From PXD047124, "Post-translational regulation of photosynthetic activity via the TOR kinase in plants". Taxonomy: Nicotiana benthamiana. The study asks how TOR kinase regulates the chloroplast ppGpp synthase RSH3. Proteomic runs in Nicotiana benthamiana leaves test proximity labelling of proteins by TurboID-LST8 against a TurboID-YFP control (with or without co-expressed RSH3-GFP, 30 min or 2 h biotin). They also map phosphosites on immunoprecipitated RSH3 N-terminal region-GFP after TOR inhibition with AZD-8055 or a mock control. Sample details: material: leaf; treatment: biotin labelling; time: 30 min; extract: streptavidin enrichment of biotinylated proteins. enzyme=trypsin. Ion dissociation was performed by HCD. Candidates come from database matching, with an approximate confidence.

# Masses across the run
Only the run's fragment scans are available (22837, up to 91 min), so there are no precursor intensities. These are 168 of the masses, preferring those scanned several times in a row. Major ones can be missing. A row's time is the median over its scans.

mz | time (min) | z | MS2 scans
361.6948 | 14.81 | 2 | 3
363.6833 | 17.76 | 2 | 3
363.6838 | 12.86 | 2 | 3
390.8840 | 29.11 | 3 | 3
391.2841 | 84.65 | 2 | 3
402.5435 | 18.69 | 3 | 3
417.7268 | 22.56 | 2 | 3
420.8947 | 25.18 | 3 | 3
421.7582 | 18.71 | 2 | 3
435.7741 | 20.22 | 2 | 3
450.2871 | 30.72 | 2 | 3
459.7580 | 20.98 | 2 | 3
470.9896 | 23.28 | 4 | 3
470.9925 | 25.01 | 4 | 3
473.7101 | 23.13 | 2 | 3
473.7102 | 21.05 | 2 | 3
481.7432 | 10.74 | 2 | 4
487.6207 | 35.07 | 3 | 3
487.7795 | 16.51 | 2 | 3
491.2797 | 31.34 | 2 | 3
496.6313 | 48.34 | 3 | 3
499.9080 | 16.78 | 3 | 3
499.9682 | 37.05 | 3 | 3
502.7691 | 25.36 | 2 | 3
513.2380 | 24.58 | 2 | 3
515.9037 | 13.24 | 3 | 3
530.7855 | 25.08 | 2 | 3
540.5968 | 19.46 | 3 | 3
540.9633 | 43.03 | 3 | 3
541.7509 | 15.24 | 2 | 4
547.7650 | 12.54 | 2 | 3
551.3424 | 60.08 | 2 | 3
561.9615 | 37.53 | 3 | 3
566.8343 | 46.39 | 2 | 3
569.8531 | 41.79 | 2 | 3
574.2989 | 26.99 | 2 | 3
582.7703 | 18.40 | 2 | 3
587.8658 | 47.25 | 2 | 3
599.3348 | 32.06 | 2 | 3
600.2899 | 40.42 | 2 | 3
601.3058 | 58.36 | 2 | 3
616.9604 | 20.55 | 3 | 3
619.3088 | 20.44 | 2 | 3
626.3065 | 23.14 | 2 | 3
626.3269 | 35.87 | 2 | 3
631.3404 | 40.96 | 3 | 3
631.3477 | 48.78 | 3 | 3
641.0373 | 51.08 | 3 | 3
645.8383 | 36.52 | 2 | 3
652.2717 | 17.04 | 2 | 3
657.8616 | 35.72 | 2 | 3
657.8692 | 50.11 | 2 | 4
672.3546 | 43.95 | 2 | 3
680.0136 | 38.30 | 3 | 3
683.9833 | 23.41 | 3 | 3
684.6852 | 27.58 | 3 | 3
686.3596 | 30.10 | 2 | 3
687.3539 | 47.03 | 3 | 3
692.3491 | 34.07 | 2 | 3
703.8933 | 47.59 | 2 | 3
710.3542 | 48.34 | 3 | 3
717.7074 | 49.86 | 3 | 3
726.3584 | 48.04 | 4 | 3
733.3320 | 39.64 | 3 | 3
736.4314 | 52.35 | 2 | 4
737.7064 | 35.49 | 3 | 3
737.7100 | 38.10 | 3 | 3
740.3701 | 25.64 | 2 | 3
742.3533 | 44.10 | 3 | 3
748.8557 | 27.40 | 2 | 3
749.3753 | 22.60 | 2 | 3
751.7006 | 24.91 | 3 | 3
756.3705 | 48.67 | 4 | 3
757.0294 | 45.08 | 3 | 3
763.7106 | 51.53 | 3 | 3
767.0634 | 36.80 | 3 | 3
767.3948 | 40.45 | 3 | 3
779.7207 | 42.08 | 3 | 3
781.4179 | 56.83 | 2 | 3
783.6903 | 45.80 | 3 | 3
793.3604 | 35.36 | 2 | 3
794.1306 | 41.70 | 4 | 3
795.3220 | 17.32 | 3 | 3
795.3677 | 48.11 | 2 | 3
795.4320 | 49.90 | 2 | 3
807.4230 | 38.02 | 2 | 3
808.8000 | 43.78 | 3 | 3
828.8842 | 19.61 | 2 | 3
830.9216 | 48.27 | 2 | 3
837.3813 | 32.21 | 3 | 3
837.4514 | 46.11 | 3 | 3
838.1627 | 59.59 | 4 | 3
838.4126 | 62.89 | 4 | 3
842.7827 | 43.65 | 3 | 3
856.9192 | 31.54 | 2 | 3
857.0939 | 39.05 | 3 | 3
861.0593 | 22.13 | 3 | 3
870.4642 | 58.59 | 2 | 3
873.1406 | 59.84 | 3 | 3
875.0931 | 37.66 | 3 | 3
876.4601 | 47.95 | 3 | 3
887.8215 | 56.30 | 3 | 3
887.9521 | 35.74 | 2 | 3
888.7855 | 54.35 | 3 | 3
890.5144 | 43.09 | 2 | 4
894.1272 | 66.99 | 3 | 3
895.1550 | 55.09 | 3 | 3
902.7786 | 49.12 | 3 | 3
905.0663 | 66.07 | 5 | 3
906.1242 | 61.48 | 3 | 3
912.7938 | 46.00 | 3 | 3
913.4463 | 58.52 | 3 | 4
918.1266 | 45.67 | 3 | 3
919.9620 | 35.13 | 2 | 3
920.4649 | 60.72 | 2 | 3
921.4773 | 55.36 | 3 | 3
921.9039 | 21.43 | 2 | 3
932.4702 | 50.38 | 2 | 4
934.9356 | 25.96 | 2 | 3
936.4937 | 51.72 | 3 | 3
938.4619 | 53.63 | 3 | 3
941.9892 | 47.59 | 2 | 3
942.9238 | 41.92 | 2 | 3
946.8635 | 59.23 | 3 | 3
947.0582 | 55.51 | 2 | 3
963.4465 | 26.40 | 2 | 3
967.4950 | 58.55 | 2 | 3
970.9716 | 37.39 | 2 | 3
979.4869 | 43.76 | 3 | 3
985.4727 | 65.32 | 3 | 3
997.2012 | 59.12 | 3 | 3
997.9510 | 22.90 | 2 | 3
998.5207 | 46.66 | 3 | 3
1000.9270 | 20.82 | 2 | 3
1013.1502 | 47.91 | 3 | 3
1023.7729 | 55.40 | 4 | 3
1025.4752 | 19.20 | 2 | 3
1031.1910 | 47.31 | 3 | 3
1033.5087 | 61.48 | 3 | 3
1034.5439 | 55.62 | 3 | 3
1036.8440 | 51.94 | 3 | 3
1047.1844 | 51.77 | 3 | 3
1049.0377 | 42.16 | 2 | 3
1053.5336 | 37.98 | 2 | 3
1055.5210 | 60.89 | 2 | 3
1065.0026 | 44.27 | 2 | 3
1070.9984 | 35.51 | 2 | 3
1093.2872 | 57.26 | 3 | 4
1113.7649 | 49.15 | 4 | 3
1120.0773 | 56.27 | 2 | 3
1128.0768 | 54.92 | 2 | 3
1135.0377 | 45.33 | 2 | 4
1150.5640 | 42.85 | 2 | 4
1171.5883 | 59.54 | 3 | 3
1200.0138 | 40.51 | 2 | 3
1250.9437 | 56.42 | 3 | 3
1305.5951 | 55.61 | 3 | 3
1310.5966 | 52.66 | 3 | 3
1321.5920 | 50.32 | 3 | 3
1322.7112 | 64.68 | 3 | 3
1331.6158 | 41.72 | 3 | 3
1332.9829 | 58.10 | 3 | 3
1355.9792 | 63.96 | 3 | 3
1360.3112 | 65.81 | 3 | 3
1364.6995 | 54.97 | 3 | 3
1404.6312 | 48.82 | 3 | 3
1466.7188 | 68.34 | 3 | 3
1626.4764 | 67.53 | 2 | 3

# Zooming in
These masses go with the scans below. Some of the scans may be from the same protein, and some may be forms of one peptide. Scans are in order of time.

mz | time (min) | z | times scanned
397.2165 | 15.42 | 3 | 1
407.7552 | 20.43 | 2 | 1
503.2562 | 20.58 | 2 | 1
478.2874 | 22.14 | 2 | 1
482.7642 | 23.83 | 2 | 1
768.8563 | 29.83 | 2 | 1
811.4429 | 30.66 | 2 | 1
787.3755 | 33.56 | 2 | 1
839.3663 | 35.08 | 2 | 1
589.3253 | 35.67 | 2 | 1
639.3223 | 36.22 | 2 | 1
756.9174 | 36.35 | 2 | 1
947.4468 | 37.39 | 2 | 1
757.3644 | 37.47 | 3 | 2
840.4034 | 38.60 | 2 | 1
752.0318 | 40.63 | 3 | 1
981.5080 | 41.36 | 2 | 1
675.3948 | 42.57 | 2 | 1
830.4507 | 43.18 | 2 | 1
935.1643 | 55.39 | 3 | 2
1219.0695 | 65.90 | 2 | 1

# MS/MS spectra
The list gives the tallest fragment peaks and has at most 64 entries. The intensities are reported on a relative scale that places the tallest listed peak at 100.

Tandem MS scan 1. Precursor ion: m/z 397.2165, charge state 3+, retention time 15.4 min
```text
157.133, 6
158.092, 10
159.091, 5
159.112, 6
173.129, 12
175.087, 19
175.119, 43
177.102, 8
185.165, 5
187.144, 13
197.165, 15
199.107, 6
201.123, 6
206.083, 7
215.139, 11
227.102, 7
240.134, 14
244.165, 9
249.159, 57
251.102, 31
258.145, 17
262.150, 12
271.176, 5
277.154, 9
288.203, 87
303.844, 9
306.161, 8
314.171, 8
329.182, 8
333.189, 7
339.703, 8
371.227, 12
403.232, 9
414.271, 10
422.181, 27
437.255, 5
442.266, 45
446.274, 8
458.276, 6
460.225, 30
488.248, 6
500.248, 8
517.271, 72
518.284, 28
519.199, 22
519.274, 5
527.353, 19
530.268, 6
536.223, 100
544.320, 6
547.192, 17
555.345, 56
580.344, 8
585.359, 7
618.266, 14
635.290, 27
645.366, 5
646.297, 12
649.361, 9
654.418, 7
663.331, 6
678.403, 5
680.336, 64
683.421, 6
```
Annotation: y4 = 536.223, b5 = 555.345, b4 = 442.266, y1 = 175.119, y3 = 422.181, y5 = 635.290, y4-NH3 = 519.199, a5 = 527.353, b2 = 258.145, y5-NH3 = 618.266, b2-H2O = 240.134, y2 = 262.150, a4 = 414.271, y1-NH3 = 158.092, b3 = 329.182, internal-EAI = 314.171, b6 = 654.418
Putative peptide: KEAILVNC[+57.0215]SR (confidence 0.99)
From: glycerate dehydrogenase (LOC104231464, A0A1U7X7A4, Nicotiana sylvestris)

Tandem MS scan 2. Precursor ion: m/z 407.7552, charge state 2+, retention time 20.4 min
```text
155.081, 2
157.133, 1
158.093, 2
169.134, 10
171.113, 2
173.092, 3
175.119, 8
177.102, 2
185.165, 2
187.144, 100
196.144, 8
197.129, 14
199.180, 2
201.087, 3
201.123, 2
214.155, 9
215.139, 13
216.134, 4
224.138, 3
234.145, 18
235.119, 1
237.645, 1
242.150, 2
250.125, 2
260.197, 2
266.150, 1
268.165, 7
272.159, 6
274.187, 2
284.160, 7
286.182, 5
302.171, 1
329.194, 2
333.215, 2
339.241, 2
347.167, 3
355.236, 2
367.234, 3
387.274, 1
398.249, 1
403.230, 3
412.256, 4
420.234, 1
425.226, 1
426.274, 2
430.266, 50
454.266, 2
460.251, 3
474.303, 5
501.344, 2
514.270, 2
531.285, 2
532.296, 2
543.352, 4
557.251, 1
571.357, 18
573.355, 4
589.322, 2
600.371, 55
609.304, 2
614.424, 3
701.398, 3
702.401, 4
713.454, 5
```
Annotation: a2 = 187.144, y6 = 600.371, y4 = 430.266, y2 = 234.145, b2-H2O = 197.129, b2 = 215.139, internal-PVS = 284.160, internal-GLP = 268.165, b3 = 272.159, y7 = 713.454, y4-H2O = 412.256, y2-H2O = 216.134, y5 = 543.352, b4-H2O = 367.234, internal-LG = 171.113, y3 = 333.215, internal-PVS-H2O = 266.150
Putative peptide: TLGLPVSK (confidence 0.99)
From: glycerate dehydrogenase (LOC104231464, A0A1U7X7A4, Nicotiana sylvestris)

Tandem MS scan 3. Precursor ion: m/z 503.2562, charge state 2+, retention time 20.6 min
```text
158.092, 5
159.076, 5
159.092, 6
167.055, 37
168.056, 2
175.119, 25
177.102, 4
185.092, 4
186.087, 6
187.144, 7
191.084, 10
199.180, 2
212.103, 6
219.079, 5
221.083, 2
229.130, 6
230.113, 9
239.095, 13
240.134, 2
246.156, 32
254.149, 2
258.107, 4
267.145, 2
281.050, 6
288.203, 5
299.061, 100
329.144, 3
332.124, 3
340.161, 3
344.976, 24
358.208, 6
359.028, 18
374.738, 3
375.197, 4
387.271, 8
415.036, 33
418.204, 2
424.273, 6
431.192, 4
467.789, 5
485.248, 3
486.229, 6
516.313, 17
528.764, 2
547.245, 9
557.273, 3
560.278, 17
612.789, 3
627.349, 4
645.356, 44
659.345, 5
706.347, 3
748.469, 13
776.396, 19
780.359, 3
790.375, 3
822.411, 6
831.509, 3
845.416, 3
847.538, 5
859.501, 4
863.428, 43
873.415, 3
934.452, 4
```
Annotation: y5 = 645.356, y7 = 863.428, y1 = 175.119, y6 = 776.396, y4 = 516.313, b3 = 230.113, y3 = 387.271, b3-H2O = 212.103, y1-NH3 = 158.092, y2 = 288.203, y5-H2O = 627.349, y7-H2O = 845.416
Putative peptide: AASMEEVLR (confidence 0.99)
From: glycerate dehydrogenase (LOC104231464, A0A1U7X7A4, Nicotiana sylvestris)

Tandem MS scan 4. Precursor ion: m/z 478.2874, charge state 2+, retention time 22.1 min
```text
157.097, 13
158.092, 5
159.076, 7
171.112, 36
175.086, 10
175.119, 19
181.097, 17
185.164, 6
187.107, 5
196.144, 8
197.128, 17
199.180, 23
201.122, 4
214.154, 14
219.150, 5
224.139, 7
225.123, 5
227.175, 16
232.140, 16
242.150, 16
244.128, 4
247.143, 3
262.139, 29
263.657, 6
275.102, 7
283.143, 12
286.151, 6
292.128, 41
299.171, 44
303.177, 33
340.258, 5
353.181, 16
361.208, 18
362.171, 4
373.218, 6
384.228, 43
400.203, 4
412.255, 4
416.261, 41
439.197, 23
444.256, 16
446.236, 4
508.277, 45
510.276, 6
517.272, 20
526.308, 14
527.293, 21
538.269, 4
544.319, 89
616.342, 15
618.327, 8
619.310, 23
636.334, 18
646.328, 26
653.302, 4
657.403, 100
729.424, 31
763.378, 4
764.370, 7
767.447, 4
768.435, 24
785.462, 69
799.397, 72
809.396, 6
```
Annotation: y6 = 657.403, y5 = 544.319, y7 = 785.462, b3 = 299.171, y4 = 416.261, b2 = 171.112, y3 = 303.177, y7-NH3 = 768.435, y5-NH3 = 527.293, y1 = 175.119, internal-IQ = 242.150, y2 = 232.140, internal-IQ-CO = 214.154, y3-NH3 = 286.151, y1-NH3 = 158.092, b4 = 412.255
Putative peptide: GIQIQIAGR (confidence 0.99)
From: Small ribosomal subunit protein uS3c (rps3, Q3C1L6, Nicotiana sylvestris)
Apparently also in the isolation window: GVYQFVDK, 2+, precursor 478.25. Ions: b2 = 157.097, y2 = 262.139, y3 = 361.208, y4 = 508.277, y5 = 636.334, y6 = 799.397

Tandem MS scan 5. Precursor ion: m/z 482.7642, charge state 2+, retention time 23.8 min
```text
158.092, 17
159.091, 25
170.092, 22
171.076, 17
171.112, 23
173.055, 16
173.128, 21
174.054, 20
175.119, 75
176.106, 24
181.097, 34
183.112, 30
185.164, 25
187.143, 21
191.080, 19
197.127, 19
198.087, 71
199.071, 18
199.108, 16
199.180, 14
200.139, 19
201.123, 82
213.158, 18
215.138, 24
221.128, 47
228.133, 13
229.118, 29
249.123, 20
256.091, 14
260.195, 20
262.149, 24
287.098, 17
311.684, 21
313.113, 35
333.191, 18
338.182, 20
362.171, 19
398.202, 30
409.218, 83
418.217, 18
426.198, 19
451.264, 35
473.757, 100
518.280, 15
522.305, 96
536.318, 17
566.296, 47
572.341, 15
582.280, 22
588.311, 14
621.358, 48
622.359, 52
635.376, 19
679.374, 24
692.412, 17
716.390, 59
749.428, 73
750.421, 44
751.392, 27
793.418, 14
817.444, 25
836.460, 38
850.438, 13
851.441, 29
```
Annotation: parent-H2O(2+) = 473.757, y4 = 522.305, y3 = 409.218, y1 = 175.119, y7 = 749.428, b2-H2O = 198.087, y8 = 836.460, b4-NH3 = 313.113, y2 = 262.149, b5-NH3 = 426.198, y5 = 635.376, b2-NH3 = 199.071, y6 = 692.412, y1-NH3 = 158.092, b3-NH3 = 256.091, internal-GGL = 228.133
Putative peptide: QSGGLLFSR (confidence 0.99)
From: P-type Ca(2+) transporter (LOC104227137, A0A1U7WCA2, Nicotiana sylvestris)

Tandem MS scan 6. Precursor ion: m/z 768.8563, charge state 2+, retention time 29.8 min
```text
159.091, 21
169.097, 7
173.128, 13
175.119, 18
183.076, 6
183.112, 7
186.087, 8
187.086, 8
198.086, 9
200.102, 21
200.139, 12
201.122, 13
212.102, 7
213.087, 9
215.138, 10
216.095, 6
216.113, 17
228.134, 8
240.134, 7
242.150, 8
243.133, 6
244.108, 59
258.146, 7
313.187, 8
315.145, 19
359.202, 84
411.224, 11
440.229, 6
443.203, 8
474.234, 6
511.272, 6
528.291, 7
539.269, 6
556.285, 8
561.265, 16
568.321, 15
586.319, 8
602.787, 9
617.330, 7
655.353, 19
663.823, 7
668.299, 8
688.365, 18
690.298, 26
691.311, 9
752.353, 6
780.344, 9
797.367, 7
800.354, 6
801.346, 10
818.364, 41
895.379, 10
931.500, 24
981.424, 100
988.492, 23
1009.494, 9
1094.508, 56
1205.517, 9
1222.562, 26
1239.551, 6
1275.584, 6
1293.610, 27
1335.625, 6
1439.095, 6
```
Annotation: y8 = 981.424, y3 = 359.202, b2 = 244.108, y9 = 1094.508, y7 = 818.364, y11 = 1293.610, y6 = 690.298, y10 = 1222.562, immonium W = 159.091, internal-AQ = 200.102, b3 = 315.145, y1 = 175.119, a2 = 216.113, y5 = 561.265, y7-NH3 = 801.346, y10-H2O(2+) = 602.787, internal-DP = 213.087, internal-AQL = 313.187, b5 = 556.285, internal-QL = 242.150, b4 = 443.203, a5 = 528.291, y4 = 474.234, y7-H2O = 800.354, b5-NH3 = 539.269, b11 = 1275.584
Putative peptide: GWAQLYQESDPSR (confidence 0.99)
From: Methylenetetrahydrofolate reductase (LOC107832493, A0A1S4DQY5, Nicotiana tabacum)

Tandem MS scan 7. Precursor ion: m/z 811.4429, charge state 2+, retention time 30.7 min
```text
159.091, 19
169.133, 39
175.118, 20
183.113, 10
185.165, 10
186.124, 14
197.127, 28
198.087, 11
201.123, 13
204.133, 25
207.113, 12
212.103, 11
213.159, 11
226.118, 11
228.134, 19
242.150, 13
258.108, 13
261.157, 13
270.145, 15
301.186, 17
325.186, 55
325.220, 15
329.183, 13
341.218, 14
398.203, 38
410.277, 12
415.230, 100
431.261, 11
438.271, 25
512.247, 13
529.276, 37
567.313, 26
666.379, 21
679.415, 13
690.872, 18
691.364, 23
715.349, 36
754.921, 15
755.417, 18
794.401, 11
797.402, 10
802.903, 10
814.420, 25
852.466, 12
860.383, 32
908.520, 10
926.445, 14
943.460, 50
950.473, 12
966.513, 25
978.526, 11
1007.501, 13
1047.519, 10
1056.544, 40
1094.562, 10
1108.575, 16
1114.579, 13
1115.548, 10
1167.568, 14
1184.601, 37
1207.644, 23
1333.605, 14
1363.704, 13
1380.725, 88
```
Annotation: y4 = 415.230, y12 = 1380.725, internal-PVQ = 325.186, y8 = 943.460, y9 = 1056.544, internal-PV-CO = 169.133, y4-NH3 = 398.203, y5 = 529.276, y10 = 1184.601, y6 = 715.349, internal-PV = 197.127, internal-PVQIE = 567.313, b4 = 438.271, y7 = 814.420, y2 = 204.133, b10 = 1207.644, internal-PVQIEV = 666.379, internal-VQ = 228.134, immonium W = 159.091, y13(2+) 13C = 755.417, y12(2+) = 690.872, y13(2+) = 754.921, internal-KPV = 325.220, y8-NH3 = 926.445, y2-H2O = 186.124, y10-NH3 = 1167.568, internal-VQI = 341.218, y12-NH3 = 1363.704, b6 = 679.415, b2 = 242.150, y5-NH3 = 512.247, a4 = 410.277, internal-NP = 212.103, y7-NH3 = 797.402
Putative peptide: [+42.0106]-AKPVQIEVWNPNGK (confidence 0.90)
From: glycerate dehydrogenase (LOC104231464, A0A1U7X7A4, Nicotiana sylvestris)

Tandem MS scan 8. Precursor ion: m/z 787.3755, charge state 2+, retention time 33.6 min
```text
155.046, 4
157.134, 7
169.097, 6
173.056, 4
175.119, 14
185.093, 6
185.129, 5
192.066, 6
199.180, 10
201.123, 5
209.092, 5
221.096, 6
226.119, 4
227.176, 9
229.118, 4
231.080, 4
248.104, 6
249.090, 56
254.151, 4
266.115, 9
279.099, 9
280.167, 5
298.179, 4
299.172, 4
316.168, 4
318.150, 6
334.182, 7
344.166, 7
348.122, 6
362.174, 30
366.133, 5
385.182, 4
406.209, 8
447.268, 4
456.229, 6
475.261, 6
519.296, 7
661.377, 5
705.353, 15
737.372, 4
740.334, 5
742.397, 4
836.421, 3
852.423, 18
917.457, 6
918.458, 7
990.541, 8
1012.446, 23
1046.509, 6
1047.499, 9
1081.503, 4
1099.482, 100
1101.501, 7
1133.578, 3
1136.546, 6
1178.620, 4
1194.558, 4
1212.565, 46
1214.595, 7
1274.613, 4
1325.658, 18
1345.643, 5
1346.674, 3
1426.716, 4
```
Annotation: y10 = 1099.482, b2 = 249.090, y11 = 1212.565, b3 = 362.174, y9 = 1012.446, y8 = 852.423, y12 = 1325.658, y7 = 705.353, y1 = 175.119, internal-LI-CO = 199.180, internal-LI = 227.176, y4 = 406.209, a3 = 334.182, b3-H2O = 344.166, y5 = 519.296, a2 = 221.096, b4 = 475.261, b2-CH4SO = 185.093, internal-IS = 201.123, b2-H2O = 231.080, y13 = 1426.716, y11-H2O = 1194.558, b3-CH4SO = 298.179
Putative peptide: M[+15.9949]TLISC[+57.0215]FGEISGSR (confidence 0.90)
From: H(+)-transporting two-sector ATPase (orfB, A0A172ELT8, Nicotiana tabacum)

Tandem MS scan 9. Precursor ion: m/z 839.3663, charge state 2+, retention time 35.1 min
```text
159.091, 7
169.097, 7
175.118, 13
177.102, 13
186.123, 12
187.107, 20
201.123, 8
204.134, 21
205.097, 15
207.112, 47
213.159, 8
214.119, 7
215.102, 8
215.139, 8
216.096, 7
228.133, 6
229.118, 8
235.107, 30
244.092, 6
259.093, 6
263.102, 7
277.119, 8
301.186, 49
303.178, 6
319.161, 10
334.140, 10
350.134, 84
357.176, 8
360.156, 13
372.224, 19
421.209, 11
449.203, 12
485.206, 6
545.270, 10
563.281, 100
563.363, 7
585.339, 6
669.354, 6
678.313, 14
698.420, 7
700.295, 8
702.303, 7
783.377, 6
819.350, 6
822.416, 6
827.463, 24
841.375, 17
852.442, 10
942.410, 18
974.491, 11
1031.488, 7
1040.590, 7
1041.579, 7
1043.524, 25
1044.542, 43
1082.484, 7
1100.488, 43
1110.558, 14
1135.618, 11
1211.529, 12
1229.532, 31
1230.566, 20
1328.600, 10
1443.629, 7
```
Annotation: y5 = 563.281, b3 = 350.134, a2 = 207.112, y10 = 1100.488, y11 = 1229.532, b2 = 235.107, y2 = 204.134, y2-NH3 = 187.107, y7 = 841.375, y6 = 678.313, internal-DPF = 360.156, y2-H2O = 186.123, y11-H2O = 1211.529, b4 = 449.203, a4 = 421.209, y5-H2O = 545.270, y3 = 319.161, y12 = 1328.600, internal-VE-CO = 201.123, internal-DV = 215.102, internal-VE = 229.118, internal-FD = 263.102, y13 = 1443.629, y10-H2O = 1082.484, b8-H2O = 819.350
Putative peptide: SFDVEGTTYDPFDGK (confidence 0.99)
From: P-type Ca(2+) transporter (LOC104227137, A0A1U7WCA2, Nicotiana sylvestris)

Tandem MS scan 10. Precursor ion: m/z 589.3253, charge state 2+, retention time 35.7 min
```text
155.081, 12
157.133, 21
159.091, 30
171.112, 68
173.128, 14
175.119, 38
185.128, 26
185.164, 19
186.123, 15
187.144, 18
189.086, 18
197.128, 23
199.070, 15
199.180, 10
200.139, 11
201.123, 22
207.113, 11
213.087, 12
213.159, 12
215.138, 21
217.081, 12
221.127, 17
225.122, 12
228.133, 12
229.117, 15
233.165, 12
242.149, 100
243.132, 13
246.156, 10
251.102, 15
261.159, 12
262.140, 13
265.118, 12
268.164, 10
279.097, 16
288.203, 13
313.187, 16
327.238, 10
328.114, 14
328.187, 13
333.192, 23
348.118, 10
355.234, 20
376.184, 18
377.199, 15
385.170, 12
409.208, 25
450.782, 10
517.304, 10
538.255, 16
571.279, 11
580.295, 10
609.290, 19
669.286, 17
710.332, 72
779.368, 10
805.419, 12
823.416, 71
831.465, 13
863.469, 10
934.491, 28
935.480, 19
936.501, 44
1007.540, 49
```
Annotation: b3 = 242.149, y6 = 710.332, y7 = 823.416, b2 = 171.112, y9 = 1007.540, y8 = 936.501, y3 = 409.208, b4 = 355.234, y5 = 609.290, y4 = 538.255, y2 = 262.140, y7-H2O = 805.419, a4 = 327.238
Putative peptide: GIALLTAEFDK (confidence 0.99)
From: Probable ATP synthase 24 kDa subunit, mitochondrial (LOC104234860, A0A1U7XJY3, Nicotiana sylvestris)

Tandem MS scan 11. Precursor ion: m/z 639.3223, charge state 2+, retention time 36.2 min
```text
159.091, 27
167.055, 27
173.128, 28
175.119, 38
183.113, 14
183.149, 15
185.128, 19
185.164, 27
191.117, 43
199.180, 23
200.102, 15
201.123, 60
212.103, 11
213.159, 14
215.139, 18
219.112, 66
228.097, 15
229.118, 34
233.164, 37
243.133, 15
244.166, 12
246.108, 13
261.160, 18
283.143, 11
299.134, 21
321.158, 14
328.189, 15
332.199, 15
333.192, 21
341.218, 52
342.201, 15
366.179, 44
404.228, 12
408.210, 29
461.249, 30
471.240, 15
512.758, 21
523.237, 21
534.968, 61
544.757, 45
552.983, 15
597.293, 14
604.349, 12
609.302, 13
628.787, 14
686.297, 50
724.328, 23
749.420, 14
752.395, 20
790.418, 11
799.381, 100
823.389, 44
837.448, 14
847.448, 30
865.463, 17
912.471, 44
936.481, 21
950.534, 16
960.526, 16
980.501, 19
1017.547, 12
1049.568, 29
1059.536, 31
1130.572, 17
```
Annotation: y7 = 799.381, b2 = 219.112, y6 = 686.297, b3 = 366.179, y8 = 912.471, a2 = 191.117, y9 = 1059.536, b4-H2O = 461.249, y4 = 408.210, y5 = 523.237, y10 = 1130.572, internal-AFI = 332.199
Putative peptide: FAFILYDSSSK (confidence 0.99)
From: a variant or close relative of Stem-specific protein TSJT1-like (LOC107810217, A0A1S4BNK5, Nicotiana tabacum)

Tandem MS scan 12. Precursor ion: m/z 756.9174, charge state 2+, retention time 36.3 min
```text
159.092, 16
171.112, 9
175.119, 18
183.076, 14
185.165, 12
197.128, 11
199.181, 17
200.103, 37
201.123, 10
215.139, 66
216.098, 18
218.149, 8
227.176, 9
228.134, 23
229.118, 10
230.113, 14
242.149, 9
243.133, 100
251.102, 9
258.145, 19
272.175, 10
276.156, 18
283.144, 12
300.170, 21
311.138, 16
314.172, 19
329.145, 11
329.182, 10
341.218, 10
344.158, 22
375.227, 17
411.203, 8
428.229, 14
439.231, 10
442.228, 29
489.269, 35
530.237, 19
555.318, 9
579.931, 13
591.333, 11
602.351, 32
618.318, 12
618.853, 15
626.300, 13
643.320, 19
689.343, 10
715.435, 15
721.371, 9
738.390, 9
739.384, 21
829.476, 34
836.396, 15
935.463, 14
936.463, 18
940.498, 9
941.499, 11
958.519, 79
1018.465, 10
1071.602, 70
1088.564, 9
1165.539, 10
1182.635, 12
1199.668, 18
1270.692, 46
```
Annotation: b2 = 243.133, y8 = 958.519, y9 = 1071.602, a2 = 215.139, y11 = 1270.692, internal-AQ = 200.103, y4 = 489.269, y7 = 829.476, y5 = 602.351, b4 = 442.228, internal-NL = 228.134, y2-H2O = 258.145, b3 = 314.172, y2 = 276.156, y10 = 1199.668, y3 = 375.227, internal-LL-CO = 199.181, internal-EAQ-H2O = 311.138, y6 = 715.435, y10-NH3 = 1182.635, y8-NH3 = 941.499, internal-EAQ = 329.145, y10-H2O(2+) = 591.333, internal-VE = 229.118, internal-NLL = 341.218, internal-VE-CO = 201.123, b5 = 555.318, internal-LL = 227.176, internal-QI = 242.149, y8-H2O = 940.498
Putative peptide: LEAQIENLLNVEK (confidence 0.99)
From: 26S proteasome non-ATPase regulatory subunit 12 homolog A-like (LOC104230021, A0A1U7WUS5, Nicotiana sylvestris)

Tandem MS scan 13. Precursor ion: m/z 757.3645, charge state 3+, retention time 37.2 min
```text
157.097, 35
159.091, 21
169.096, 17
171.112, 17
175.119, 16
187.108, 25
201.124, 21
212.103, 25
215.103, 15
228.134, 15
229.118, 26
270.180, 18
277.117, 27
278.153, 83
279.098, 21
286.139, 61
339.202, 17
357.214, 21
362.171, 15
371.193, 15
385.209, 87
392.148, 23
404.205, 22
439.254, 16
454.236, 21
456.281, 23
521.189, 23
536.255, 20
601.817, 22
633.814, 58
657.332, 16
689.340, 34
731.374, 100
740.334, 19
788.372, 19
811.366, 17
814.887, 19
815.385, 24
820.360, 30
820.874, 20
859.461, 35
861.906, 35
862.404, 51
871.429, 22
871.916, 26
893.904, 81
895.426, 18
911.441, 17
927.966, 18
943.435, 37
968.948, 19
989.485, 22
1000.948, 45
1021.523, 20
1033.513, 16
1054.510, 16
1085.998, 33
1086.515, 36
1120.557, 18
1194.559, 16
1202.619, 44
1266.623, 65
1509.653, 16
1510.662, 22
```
Annotation: y7 = 731.374, b4 = 385.209, y2 = 278.153, y15(2+) = 893.904, y11 = 1266.623, internal-GLD = 286.139, y11(2+) = 633.814, y15-CH4SO(2+) 13C = 862.404, y17(2+) = 1000.948, y11-CH4SO = 1202.619, y16(2+) = 943.435, b2 = 157.097, y8 = 859.461, y15-CH4SO(2+) = 861.906, y19(2+) = 1085.998, y14(2+) = 820.360, internal-FE = 277.117, internal-LD = 229.118, internal-DV-CO = 187.108, internal-FEDE = 521.189, y9-NH3 = 989.485, y11-CH4SO(2+) = 601.817, a4 = 357.214, internal-LD-CO = 201.124, internal-PYM[+15.9949]K = 536.255, y14-CH4SO(2+) = 788.372, y17-CH4SO(2+) = 968.948, b3 = 270.180, b16-NH3(2+) = 895.426, internal-GL = 171.112, internal-PGLA = 339.202, y14-H2O(2+) = 811.366, y16-CH4SO(2+) = 911.441, internal-DV = 215.103, internal-DVF = 362.171
Putative peptide: VGLDVFEDEPYM[+15.9949]KPGLADMK (confidence 0.99)
From: glycerate dehydrogenase (LOC104231464, A0A1U7X7A4, Nicotiana sylvestris)

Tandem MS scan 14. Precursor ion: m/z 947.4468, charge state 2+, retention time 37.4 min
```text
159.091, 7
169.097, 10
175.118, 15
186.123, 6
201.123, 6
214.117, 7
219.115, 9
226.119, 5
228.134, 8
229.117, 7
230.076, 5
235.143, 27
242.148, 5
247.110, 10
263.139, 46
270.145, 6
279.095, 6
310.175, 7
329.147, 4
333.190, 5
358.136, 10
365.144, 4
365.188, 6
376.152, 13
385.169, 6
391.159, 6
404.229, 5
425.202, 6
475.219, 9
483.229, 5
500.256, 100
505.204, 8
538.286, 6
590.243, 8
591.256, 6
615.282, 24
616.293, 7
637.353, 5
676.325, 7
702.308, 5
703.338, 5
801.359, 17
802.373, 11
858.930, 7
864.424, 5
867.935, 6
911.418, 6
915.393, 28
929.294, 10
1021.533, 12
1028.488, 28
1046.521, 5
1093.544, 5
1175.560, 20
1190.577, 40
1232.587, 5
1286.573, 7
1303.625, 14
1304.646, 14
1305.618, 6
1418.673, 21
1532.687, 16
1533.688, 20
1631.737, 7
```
Annotation: y4 = 500.256, b2 = 263.139, y7 = 915.393, y8 = 1028.488, a2 = 235.143, y5 = 615.282, y9 = 1175.560, y12 13C = 1533.688, y6 = 801.359, y12 = 1532.687, y1 = 175.118, y10 = 1303.625, internal-NDQ = 358.136, internal-LN = 228.134, internal-NDQF = 505.204, y13 = 1631.737, immonium W = 159.091, internal-VN = 214.117, y10-NH3 = 1286.573, internal-VN-CO = 186.123, internal-DQF = 391.159, internal-ND = 230.076, b9 = 1093.544, y4-NH3 = 483.229, b6-NH3 = 702.308, internal-VND = 329.147
Putative peptide: VYVNDQFLNWDPNNR (confidence 0.99)
From: phosphoenolpyruvate carboxykinase (ATP) (LOC104235885, A0A1U7XED9, Nicotiana sylvestris)

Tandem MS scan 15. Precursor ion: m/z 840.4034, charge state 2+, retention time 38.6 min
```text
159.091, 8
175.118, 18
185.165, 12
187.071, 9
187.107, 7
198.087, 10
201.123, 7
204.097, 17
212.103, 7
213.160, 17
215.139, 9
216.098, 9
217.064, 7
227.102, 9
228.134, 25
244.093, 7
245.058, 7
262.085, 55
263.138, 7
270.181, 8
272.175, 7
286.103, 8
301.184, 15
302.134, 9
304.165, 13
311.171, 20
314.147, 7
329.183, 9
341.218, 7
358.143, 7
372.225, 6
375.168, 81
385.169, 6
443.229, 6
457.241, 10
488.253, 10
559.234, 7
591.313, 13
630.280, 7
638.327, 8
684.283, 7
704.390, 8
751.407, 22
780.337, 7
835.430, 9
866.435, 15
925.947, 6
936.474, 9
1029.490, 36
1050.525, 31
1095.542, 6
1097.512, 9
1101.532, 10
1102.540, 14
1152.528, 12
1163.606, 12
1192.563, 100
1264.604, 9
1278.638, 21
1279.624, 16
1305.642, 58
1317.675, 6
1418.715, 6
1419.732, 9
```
Annotation: y9 = 1192.563, b3 = 375.168, y10 = 1305.642, b2 = 262.085, y8 = 1029.490, internal-NL = 228.134, y6 = 751.407, b3-CH4SO = 311.171, y1 = 175.118, y7 = 866.435, b2-CH4SO = 198.087, b4 = 488.253, y5 = 638.327, b2-NH3 = 245.058, internal-NLI = 341.218, b3-NH3 = 358.143, y11 = 1418.715
Putative peptide: M[+15.9949]NLIYYDLYQATR (confidence 0.90)
From: glycerate dehydrogenase (LOC104231464, A0A1U7X7A4, Nicotiana sylvestris)

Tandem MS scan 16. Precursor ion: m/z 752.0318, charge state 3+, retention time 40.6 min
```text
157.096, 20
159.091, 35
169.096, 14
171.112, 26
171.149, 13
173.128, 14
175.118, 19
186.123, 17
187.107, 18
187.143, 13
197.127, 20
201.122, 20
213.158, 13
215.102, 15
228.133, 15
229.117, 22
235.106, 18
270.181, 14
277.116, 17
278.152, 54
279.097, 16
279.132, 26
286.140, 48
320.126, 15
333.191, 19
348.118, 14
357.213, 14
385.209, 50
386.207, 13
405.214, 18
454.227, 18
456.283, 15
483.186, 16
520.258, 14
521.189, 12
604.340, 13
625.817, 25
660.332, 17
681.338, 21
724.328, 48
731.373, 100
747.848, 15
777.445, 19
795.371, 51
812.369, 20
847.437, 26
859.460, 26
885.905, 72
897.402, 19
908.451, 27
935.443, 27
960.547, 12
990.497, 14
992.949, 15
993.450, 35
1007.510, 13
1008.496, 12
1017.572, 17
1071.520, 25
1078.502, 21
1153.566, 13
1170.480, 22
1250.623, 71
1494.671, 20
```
Relative to scan 13, the neutral mass is about 16.00 Da lighter. Shared peaks include that scan's b2, b3, b4, y2, y7 and y8. Shifted by that mass, divided by the ion's charge: that scan's y11 to 1250.623, y11(2+) to 625.817, y14(2+) to 812.369, y15(2+) to 885.905, y16(2+) to 935.443.
Annotation: y7 = 731.373, y15(2+) = 885.905, y11 = 1250.623, y2 = 278.152, b4 = 385.209, internal-GLD = 286.140, y16(2+) = 935.443, y8 = 859.460, y11(2+) = 625.817, y12-H2O(2+) = 681.338, y13 = 1494.671, y14(2+) = 812.369, b2 = 157.096, internal-PGLAD = 454.227, y13(2+) = 747.848, y17(2+) = 992.949, y9 = 990.497, a4 = 357.213, b3 = 270.181, internal-PYMK = 520.258, y10 = 1153.566, internal-FEDE = 521.189
Putative peptide: VGLDVFEDEPYMKPGLADMK (confidence 0.99)
From: glycerate dehydrogenase (LOC104231464, A0A1U7X7A4, Nicotiana sylvestris)

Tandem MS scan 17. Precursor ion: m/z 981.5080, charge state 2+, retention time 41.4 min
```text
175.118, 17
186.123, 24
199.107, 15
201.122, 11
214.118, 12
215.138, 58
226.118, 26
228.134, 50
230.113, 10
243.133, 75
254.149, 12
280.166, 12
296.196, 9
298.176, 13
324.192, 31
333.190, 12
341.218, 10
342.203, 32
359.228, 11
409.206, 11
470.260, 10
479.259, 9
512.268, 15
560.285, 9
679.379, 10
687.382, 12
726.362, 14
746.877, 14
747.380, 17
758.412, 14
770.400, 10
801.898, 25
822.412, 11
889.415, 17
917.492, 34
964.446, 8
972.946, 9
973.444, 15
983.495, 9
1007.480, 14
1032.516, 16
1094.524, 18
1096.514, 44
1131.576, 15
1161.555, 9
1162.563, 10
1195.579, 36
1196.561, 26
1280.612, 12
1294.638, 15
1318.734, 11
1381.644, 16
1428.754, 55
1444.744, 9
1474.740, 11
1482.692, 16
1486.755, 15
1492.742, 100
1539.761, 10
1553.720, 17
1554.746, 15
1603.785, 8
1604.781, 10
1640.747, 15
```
Annotation: y13 = 1492.742, b2 = 243.133, a2 = 215.138, y13-CH4SO = 1428.754, y9 = 1096.514, y10 = 1195.579, y8-CH4SO = 917.492, b3 = 342.203, b3-H2O = 324.192, y14-H2O(2+) = 801.898, y13(2+) 13C = 747.380, y9-CH4SO = 1032.516, internal-PTVVD = 512.268, y11 = 1294.638, y10-CH4SO = 1131.576, y13(2+) = 746.877, y5 = 726.362, internal-PTV = 298.176, y2 = 333.190, internal-PTV-H2O = 280.166, y13-H2O = 1474.740, internal-IVQ = 341.218, b4 = 470.260, y14-NH3 13C = 1604.781, y14-NH3 = 1603.785, y8-NH3 = 964.446
Putative peptide: EIVQPTVVDPASFM[+15.9949]VWK (confidence 0.99)
From: Methylenetetrahydrofolate reductase (LOC107832493, A0A1S4DQY5, Nicotiana tabacum)

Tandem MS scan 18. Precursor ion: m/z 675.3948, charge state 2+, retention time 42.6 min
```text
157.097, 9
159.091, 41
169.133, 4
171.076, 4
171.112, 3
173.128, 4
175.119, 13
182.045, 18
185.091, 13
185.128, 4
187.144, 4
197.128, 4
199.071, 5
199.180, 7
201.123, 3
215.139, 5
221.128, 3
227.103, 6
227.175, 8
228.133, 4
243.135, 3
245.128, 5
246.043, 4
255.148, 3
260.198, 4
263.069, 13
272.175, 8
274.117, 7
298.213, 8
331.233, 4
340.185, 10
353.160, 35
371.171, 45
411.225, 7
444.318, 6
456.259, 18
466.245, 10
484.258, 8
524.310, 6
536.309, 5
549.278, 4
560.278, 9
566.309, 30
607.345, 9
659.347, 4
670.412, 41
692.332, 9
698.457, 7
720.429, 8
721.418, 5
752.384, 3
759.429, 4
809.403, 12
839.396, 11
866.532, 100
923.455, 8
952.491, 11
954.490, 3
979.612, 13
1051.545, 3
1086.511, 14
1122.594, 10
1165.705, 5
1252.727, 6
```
Annotation: y8 = 866.532, b3 = 371.171, y6 = 670.412, immonium W = 159.091, b3-H2O = 353.160, a4 = 456.259, b2 = 185.091, y9 = 979.612, internal-PEI = 340.185, b4-H2O = 466.245, a2 = 157.097, internal-PVPEIA = 607.345, internal-IAL = 298.213, b4 = 484.258, internal-PEIA = 411.225, internal-SW = 274.117, y11 = 1252.727, internal-PE = 227.103, internal-PEIAL = 524.310, y4 = 444.318, internal-EI-CO = 215.139, internal-PVPEI = 536.309, y10 = 1165.705, internal-PV-CO = 169.133, y2 = 260.198, internal-PV = 197.128, y3 = 331.233, internal-IA = 185.128, internal-EI = 243.135
Putative peptide: PSWLPVPEIALK (confidence 0.99)
From: Epimerase family protein SDR39U1 isoform X1 (LOC104226715, A0A1U7WEH5, Nicotiana sylvestris)

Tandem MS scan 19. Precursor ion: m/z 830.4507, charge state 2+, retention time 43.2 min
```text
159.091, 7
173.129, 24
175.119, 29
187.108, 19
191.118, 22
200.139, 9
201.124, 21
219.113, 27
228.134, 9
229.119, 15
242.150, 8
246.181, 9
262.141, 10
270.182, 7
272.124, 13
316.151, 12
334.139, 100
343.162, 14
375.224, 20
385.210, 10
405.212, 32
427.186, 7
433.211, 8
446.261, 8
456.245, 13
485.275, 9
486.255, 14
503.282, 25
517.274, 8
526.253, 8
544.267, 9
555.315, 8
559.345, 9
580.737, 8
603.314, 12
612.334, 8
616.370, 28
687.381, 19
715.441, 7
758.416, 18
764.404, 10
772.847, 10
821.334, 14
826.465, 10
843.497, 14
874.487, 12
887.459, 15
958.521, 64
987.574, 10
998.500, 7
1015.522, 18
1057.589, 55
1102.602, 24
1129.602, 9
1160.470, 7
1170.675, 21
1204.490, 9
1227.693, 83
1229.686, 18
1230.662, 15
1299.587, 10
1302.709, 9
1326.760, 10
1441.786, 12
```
Annotation: b3 = 334.139, y11 = 1227.693, y8 = 958.521, y9 = 1057.589, a4 = 405.212, y5 = 616.370, b2 = 219.113, y4 = 503.282, a2 = 191.118, internal-LD-CO = 201.124, y10 = 1170.675, y3 = 375.224, internal-LD = 229.119, y7 = 843.497, internal-VDQ = 343.162, y4-NH3 = 486.255, internal-DVG = 272.124, internal-LVDQ = 456.245, y13 = 1441.786, b6 = 603.314, y2 = 262.141, internal-DVGL = 385.210, y12 = 1326.760, y7-NH3 = 826.465, internal-QV-CO = 200.139, internal-QV = 228.134, y4-H2O = 485.275, internal-IQ = 242.150, b4 = 433.211, internal-VGL = 270.182, y6 = 715.441
Putative peptide: FADVGLVDQVIQLDK (confidence 0.99)
From: serine--tRNA ligase (LOC104233086, A0A1U7WXP3, Nicotiana sylvestris)

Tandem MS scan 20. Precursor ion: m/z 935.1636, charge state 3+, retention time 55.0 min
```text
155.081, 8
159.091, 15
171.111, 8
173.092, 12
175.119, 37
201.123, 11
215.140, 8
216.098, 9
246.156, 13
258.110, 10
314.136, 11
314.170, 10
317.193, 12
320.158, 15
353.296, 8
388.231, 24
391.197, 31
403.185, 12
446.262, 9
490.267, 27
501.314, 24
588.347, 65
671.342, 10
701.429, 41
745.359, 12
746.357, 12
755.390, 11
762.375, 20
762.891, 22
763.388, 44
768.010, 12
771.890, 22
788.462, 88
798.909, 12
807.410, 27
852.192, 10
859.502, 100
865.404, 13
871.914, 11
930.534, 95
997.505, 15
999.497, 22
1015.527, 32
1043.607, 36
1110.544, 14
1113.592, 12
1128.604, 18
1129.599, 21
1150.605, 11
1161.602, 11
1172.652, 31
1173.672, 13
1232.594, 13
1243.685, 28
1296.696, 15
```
Annotation: y9 = 859.502, y10 = 930.534, y8 = 788.462, y6 = 588.347, y7 = 701.429, y1 = 175.119, y11 = 1043.607, b11 = 1015.527, y12 = 1172.652, b4 = 391.197, y13 = 1243.685, b5 = 490.267, y5 = 501.314, y4 = 388.231, b12 13C = 1129.599, b8 = 762.375, b12 = 1128.604, b11-H2O = 997.505, b3 = 320.158, y2 = 246.156, internal-TA = 173.092, y3 = 317.193, b8-NH3 = 745.359, internal-ETTA = 403.185, internal-SL = 201.123, internal-AEL = 314.170, internal-NT = 216.098, internal-LT = 215.140, internal-VA = 171.111, internal-PG = 155.081
Putative peptide: YGVAVGNTPGVLTETTAELAASLSLAAAR (confidence 0.99)
From: glycerate dehydrogenase (LOC104231464, A0A1U7X7A4, Nicotiana sylvestris)

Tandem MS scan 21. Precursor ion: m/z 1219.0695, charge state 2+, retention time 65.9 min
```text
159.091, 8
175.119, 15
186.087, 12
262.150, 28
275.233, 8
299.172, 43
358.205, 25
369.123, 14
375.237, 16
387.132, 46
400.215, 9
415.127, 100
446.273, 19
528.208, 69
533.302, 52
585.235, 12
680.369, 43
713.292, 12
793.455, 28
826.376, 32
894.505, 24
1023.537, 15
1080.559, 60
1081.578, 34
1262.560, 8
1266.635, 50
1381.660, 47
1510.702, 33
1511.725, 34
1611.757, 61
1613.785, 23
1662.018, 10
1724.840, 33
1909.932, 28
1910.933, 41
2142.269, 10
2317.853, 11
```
Annotation: b4 = 415.127, b5 = 528.208, y14 = 1611.757, y10 = 1080.559, y5 = 533.302, y11 = 1266.635, y12 = 1381.660, a4 = 387.132, internal-IGQ = 299.172, y6 = 680.369, y17 13C = 1910.933, y13 = 1510.702, y15 = 1724.840, b8 = 826.376, y17 = 1909.932, y7 = 793.455, y2 = 262.150, y3-NH3 = 358.205, y8 = 894.505, y4 = 446.273, y3 = 375.237, y1 = 175.119, y9 = 1023.537, internal-GQ = 186.087, b6 = 585.235, b7 = 713.292, internal-GQLT = 400.215, immonium W = 159.091
Putative peptide: C[+39.9949]DGVIGQLTEDWGETLFSALSR (confidence 0.70)
From: glycerate dehydrogenase (LOC104231464, A0A1U7X7A4, Nicotiana sylvestris), if the peptide is right

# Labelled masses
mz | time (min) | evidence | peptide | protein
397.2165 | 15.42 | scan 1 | KEAILVNC[+57.0215]SR | glycerate dehydrogenase (A0A1U7X7A4)
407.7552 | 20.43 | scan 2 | TLGLPVSK | glycerate dehydrogenase (A0A1U7X7A4)
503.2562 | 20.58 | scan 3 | AASMEEVLR | glycerate dehydrogenase (A0A1U7X7A4)
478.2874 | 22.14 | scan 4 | GIQIQIAGR | rps3
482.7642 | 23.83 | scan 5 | QSGGLLFSR | P-type Ca(2+) transporter (A0A1U7WCA2)
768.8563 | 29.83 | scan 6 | GWAQLYQESDPSR | Methylenetetrahydrofolate reductase (A0A1S4DQY5)
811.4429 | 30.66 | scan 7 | [+42.0106]-AKPVQIEVWNPNGK | glycerate dehydrogenase (A0A1U7X7A4)
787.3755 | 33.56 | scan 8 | M[+15.9949]TLISC[+57.0215]FGEISGSR | orfB
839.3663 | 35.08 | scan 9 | SFDVEGTTYDPFDGK | P-type Ca(2+) transporter (A0A1U7WCA2)
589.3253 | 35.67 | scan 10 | GIALLTAEFDK | Probable ATP synthase 24 kDa subunit, mitochondrial (A0A1U7XJY3)
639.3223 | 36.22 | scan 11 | FAFILYDSSSK | a variant or close relative of Stem-specific protein TSJT1-like (A0A1S4BNK5)
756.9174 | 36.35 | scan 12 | LEAQIENLLNVEK | 26S proteasome non-ATPase regulatory subunit 12 homolog A-like (A0A1U7WUS5)
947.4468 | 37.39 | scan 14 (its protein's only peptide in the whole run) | VYVNDQFLNWDPNNR | phosphoenolpyruvate carboxykinase (ATP) (A0A1U7XED9) (rests on one peptide)
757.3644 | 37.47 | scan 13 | VGLDVFEDEPYM[+15.9949]KPGLADMK | glycerate dehydrogenase (A0A1U7X7A4)
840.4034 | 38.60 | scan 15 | M[+15.9949]NLIYYDLYQATR | glycerate dehydrogenase (A0A1U7X7A4)
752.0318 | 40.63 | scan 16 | VGLDVFEDEPYMKPGLADMK | glycerate dehydrogenase (A0A1U7X7A4)
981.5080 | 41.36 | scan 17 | EIVQPTVVDPASFM[+15.9949]VWK | Methylenetetrahydrofolate reductase (A0A1S4DQY5)
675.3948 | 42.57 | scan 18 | PSWLPVPEIALK | Epimerase family protein SDR39U1 isoform X1 (A0A1U7WEH5)
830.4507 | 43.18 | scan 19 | FADVGLVDQVIQLDK | serine--tRNA ligase (A0A1U7WXP3)
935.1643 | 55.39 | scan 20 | YGVAVGNTPGVLTETTAELAASLSLAAAR | glycerate dehydrogenase (A0A1U7X7A4)
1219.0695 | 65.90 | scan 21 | C[+39.9949]DGVIGQLTEDWGETLFSALSR (uncertain) | glycerate dehydrogenase (A0A1U7X7A4), if the peptide is right

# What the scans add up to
- Scans 1, 2, 3, 7, 13, 15, 16 and 20: 7 peptides of glycerate dehydrogenase (LOC104231464, A0A1U7X7A4, Nicotiana sylvestris). These scans cover residues 2-15, 108-136, 190-202, 227-235, 264-273, 294-313 and 378-385 of its 386 residues. Scan 21 may belong here too.
- Scans 5 and 9: 2 peptides of P-type Ca(2+) transporter (LOC104227137, A0A1U7WCA2, Nicotiana sylvestris). These scans cover residues 411-425 and 701-709 of its 1062 residues.
- Scans 6 and 17: 2 peptides of Methylenetetrahydrofolate reductase (LOC107832493, A0A1S4DQY5, Nicotiana tabacum). These scans cover residues 524-540 and 550-562 of its 594 residues.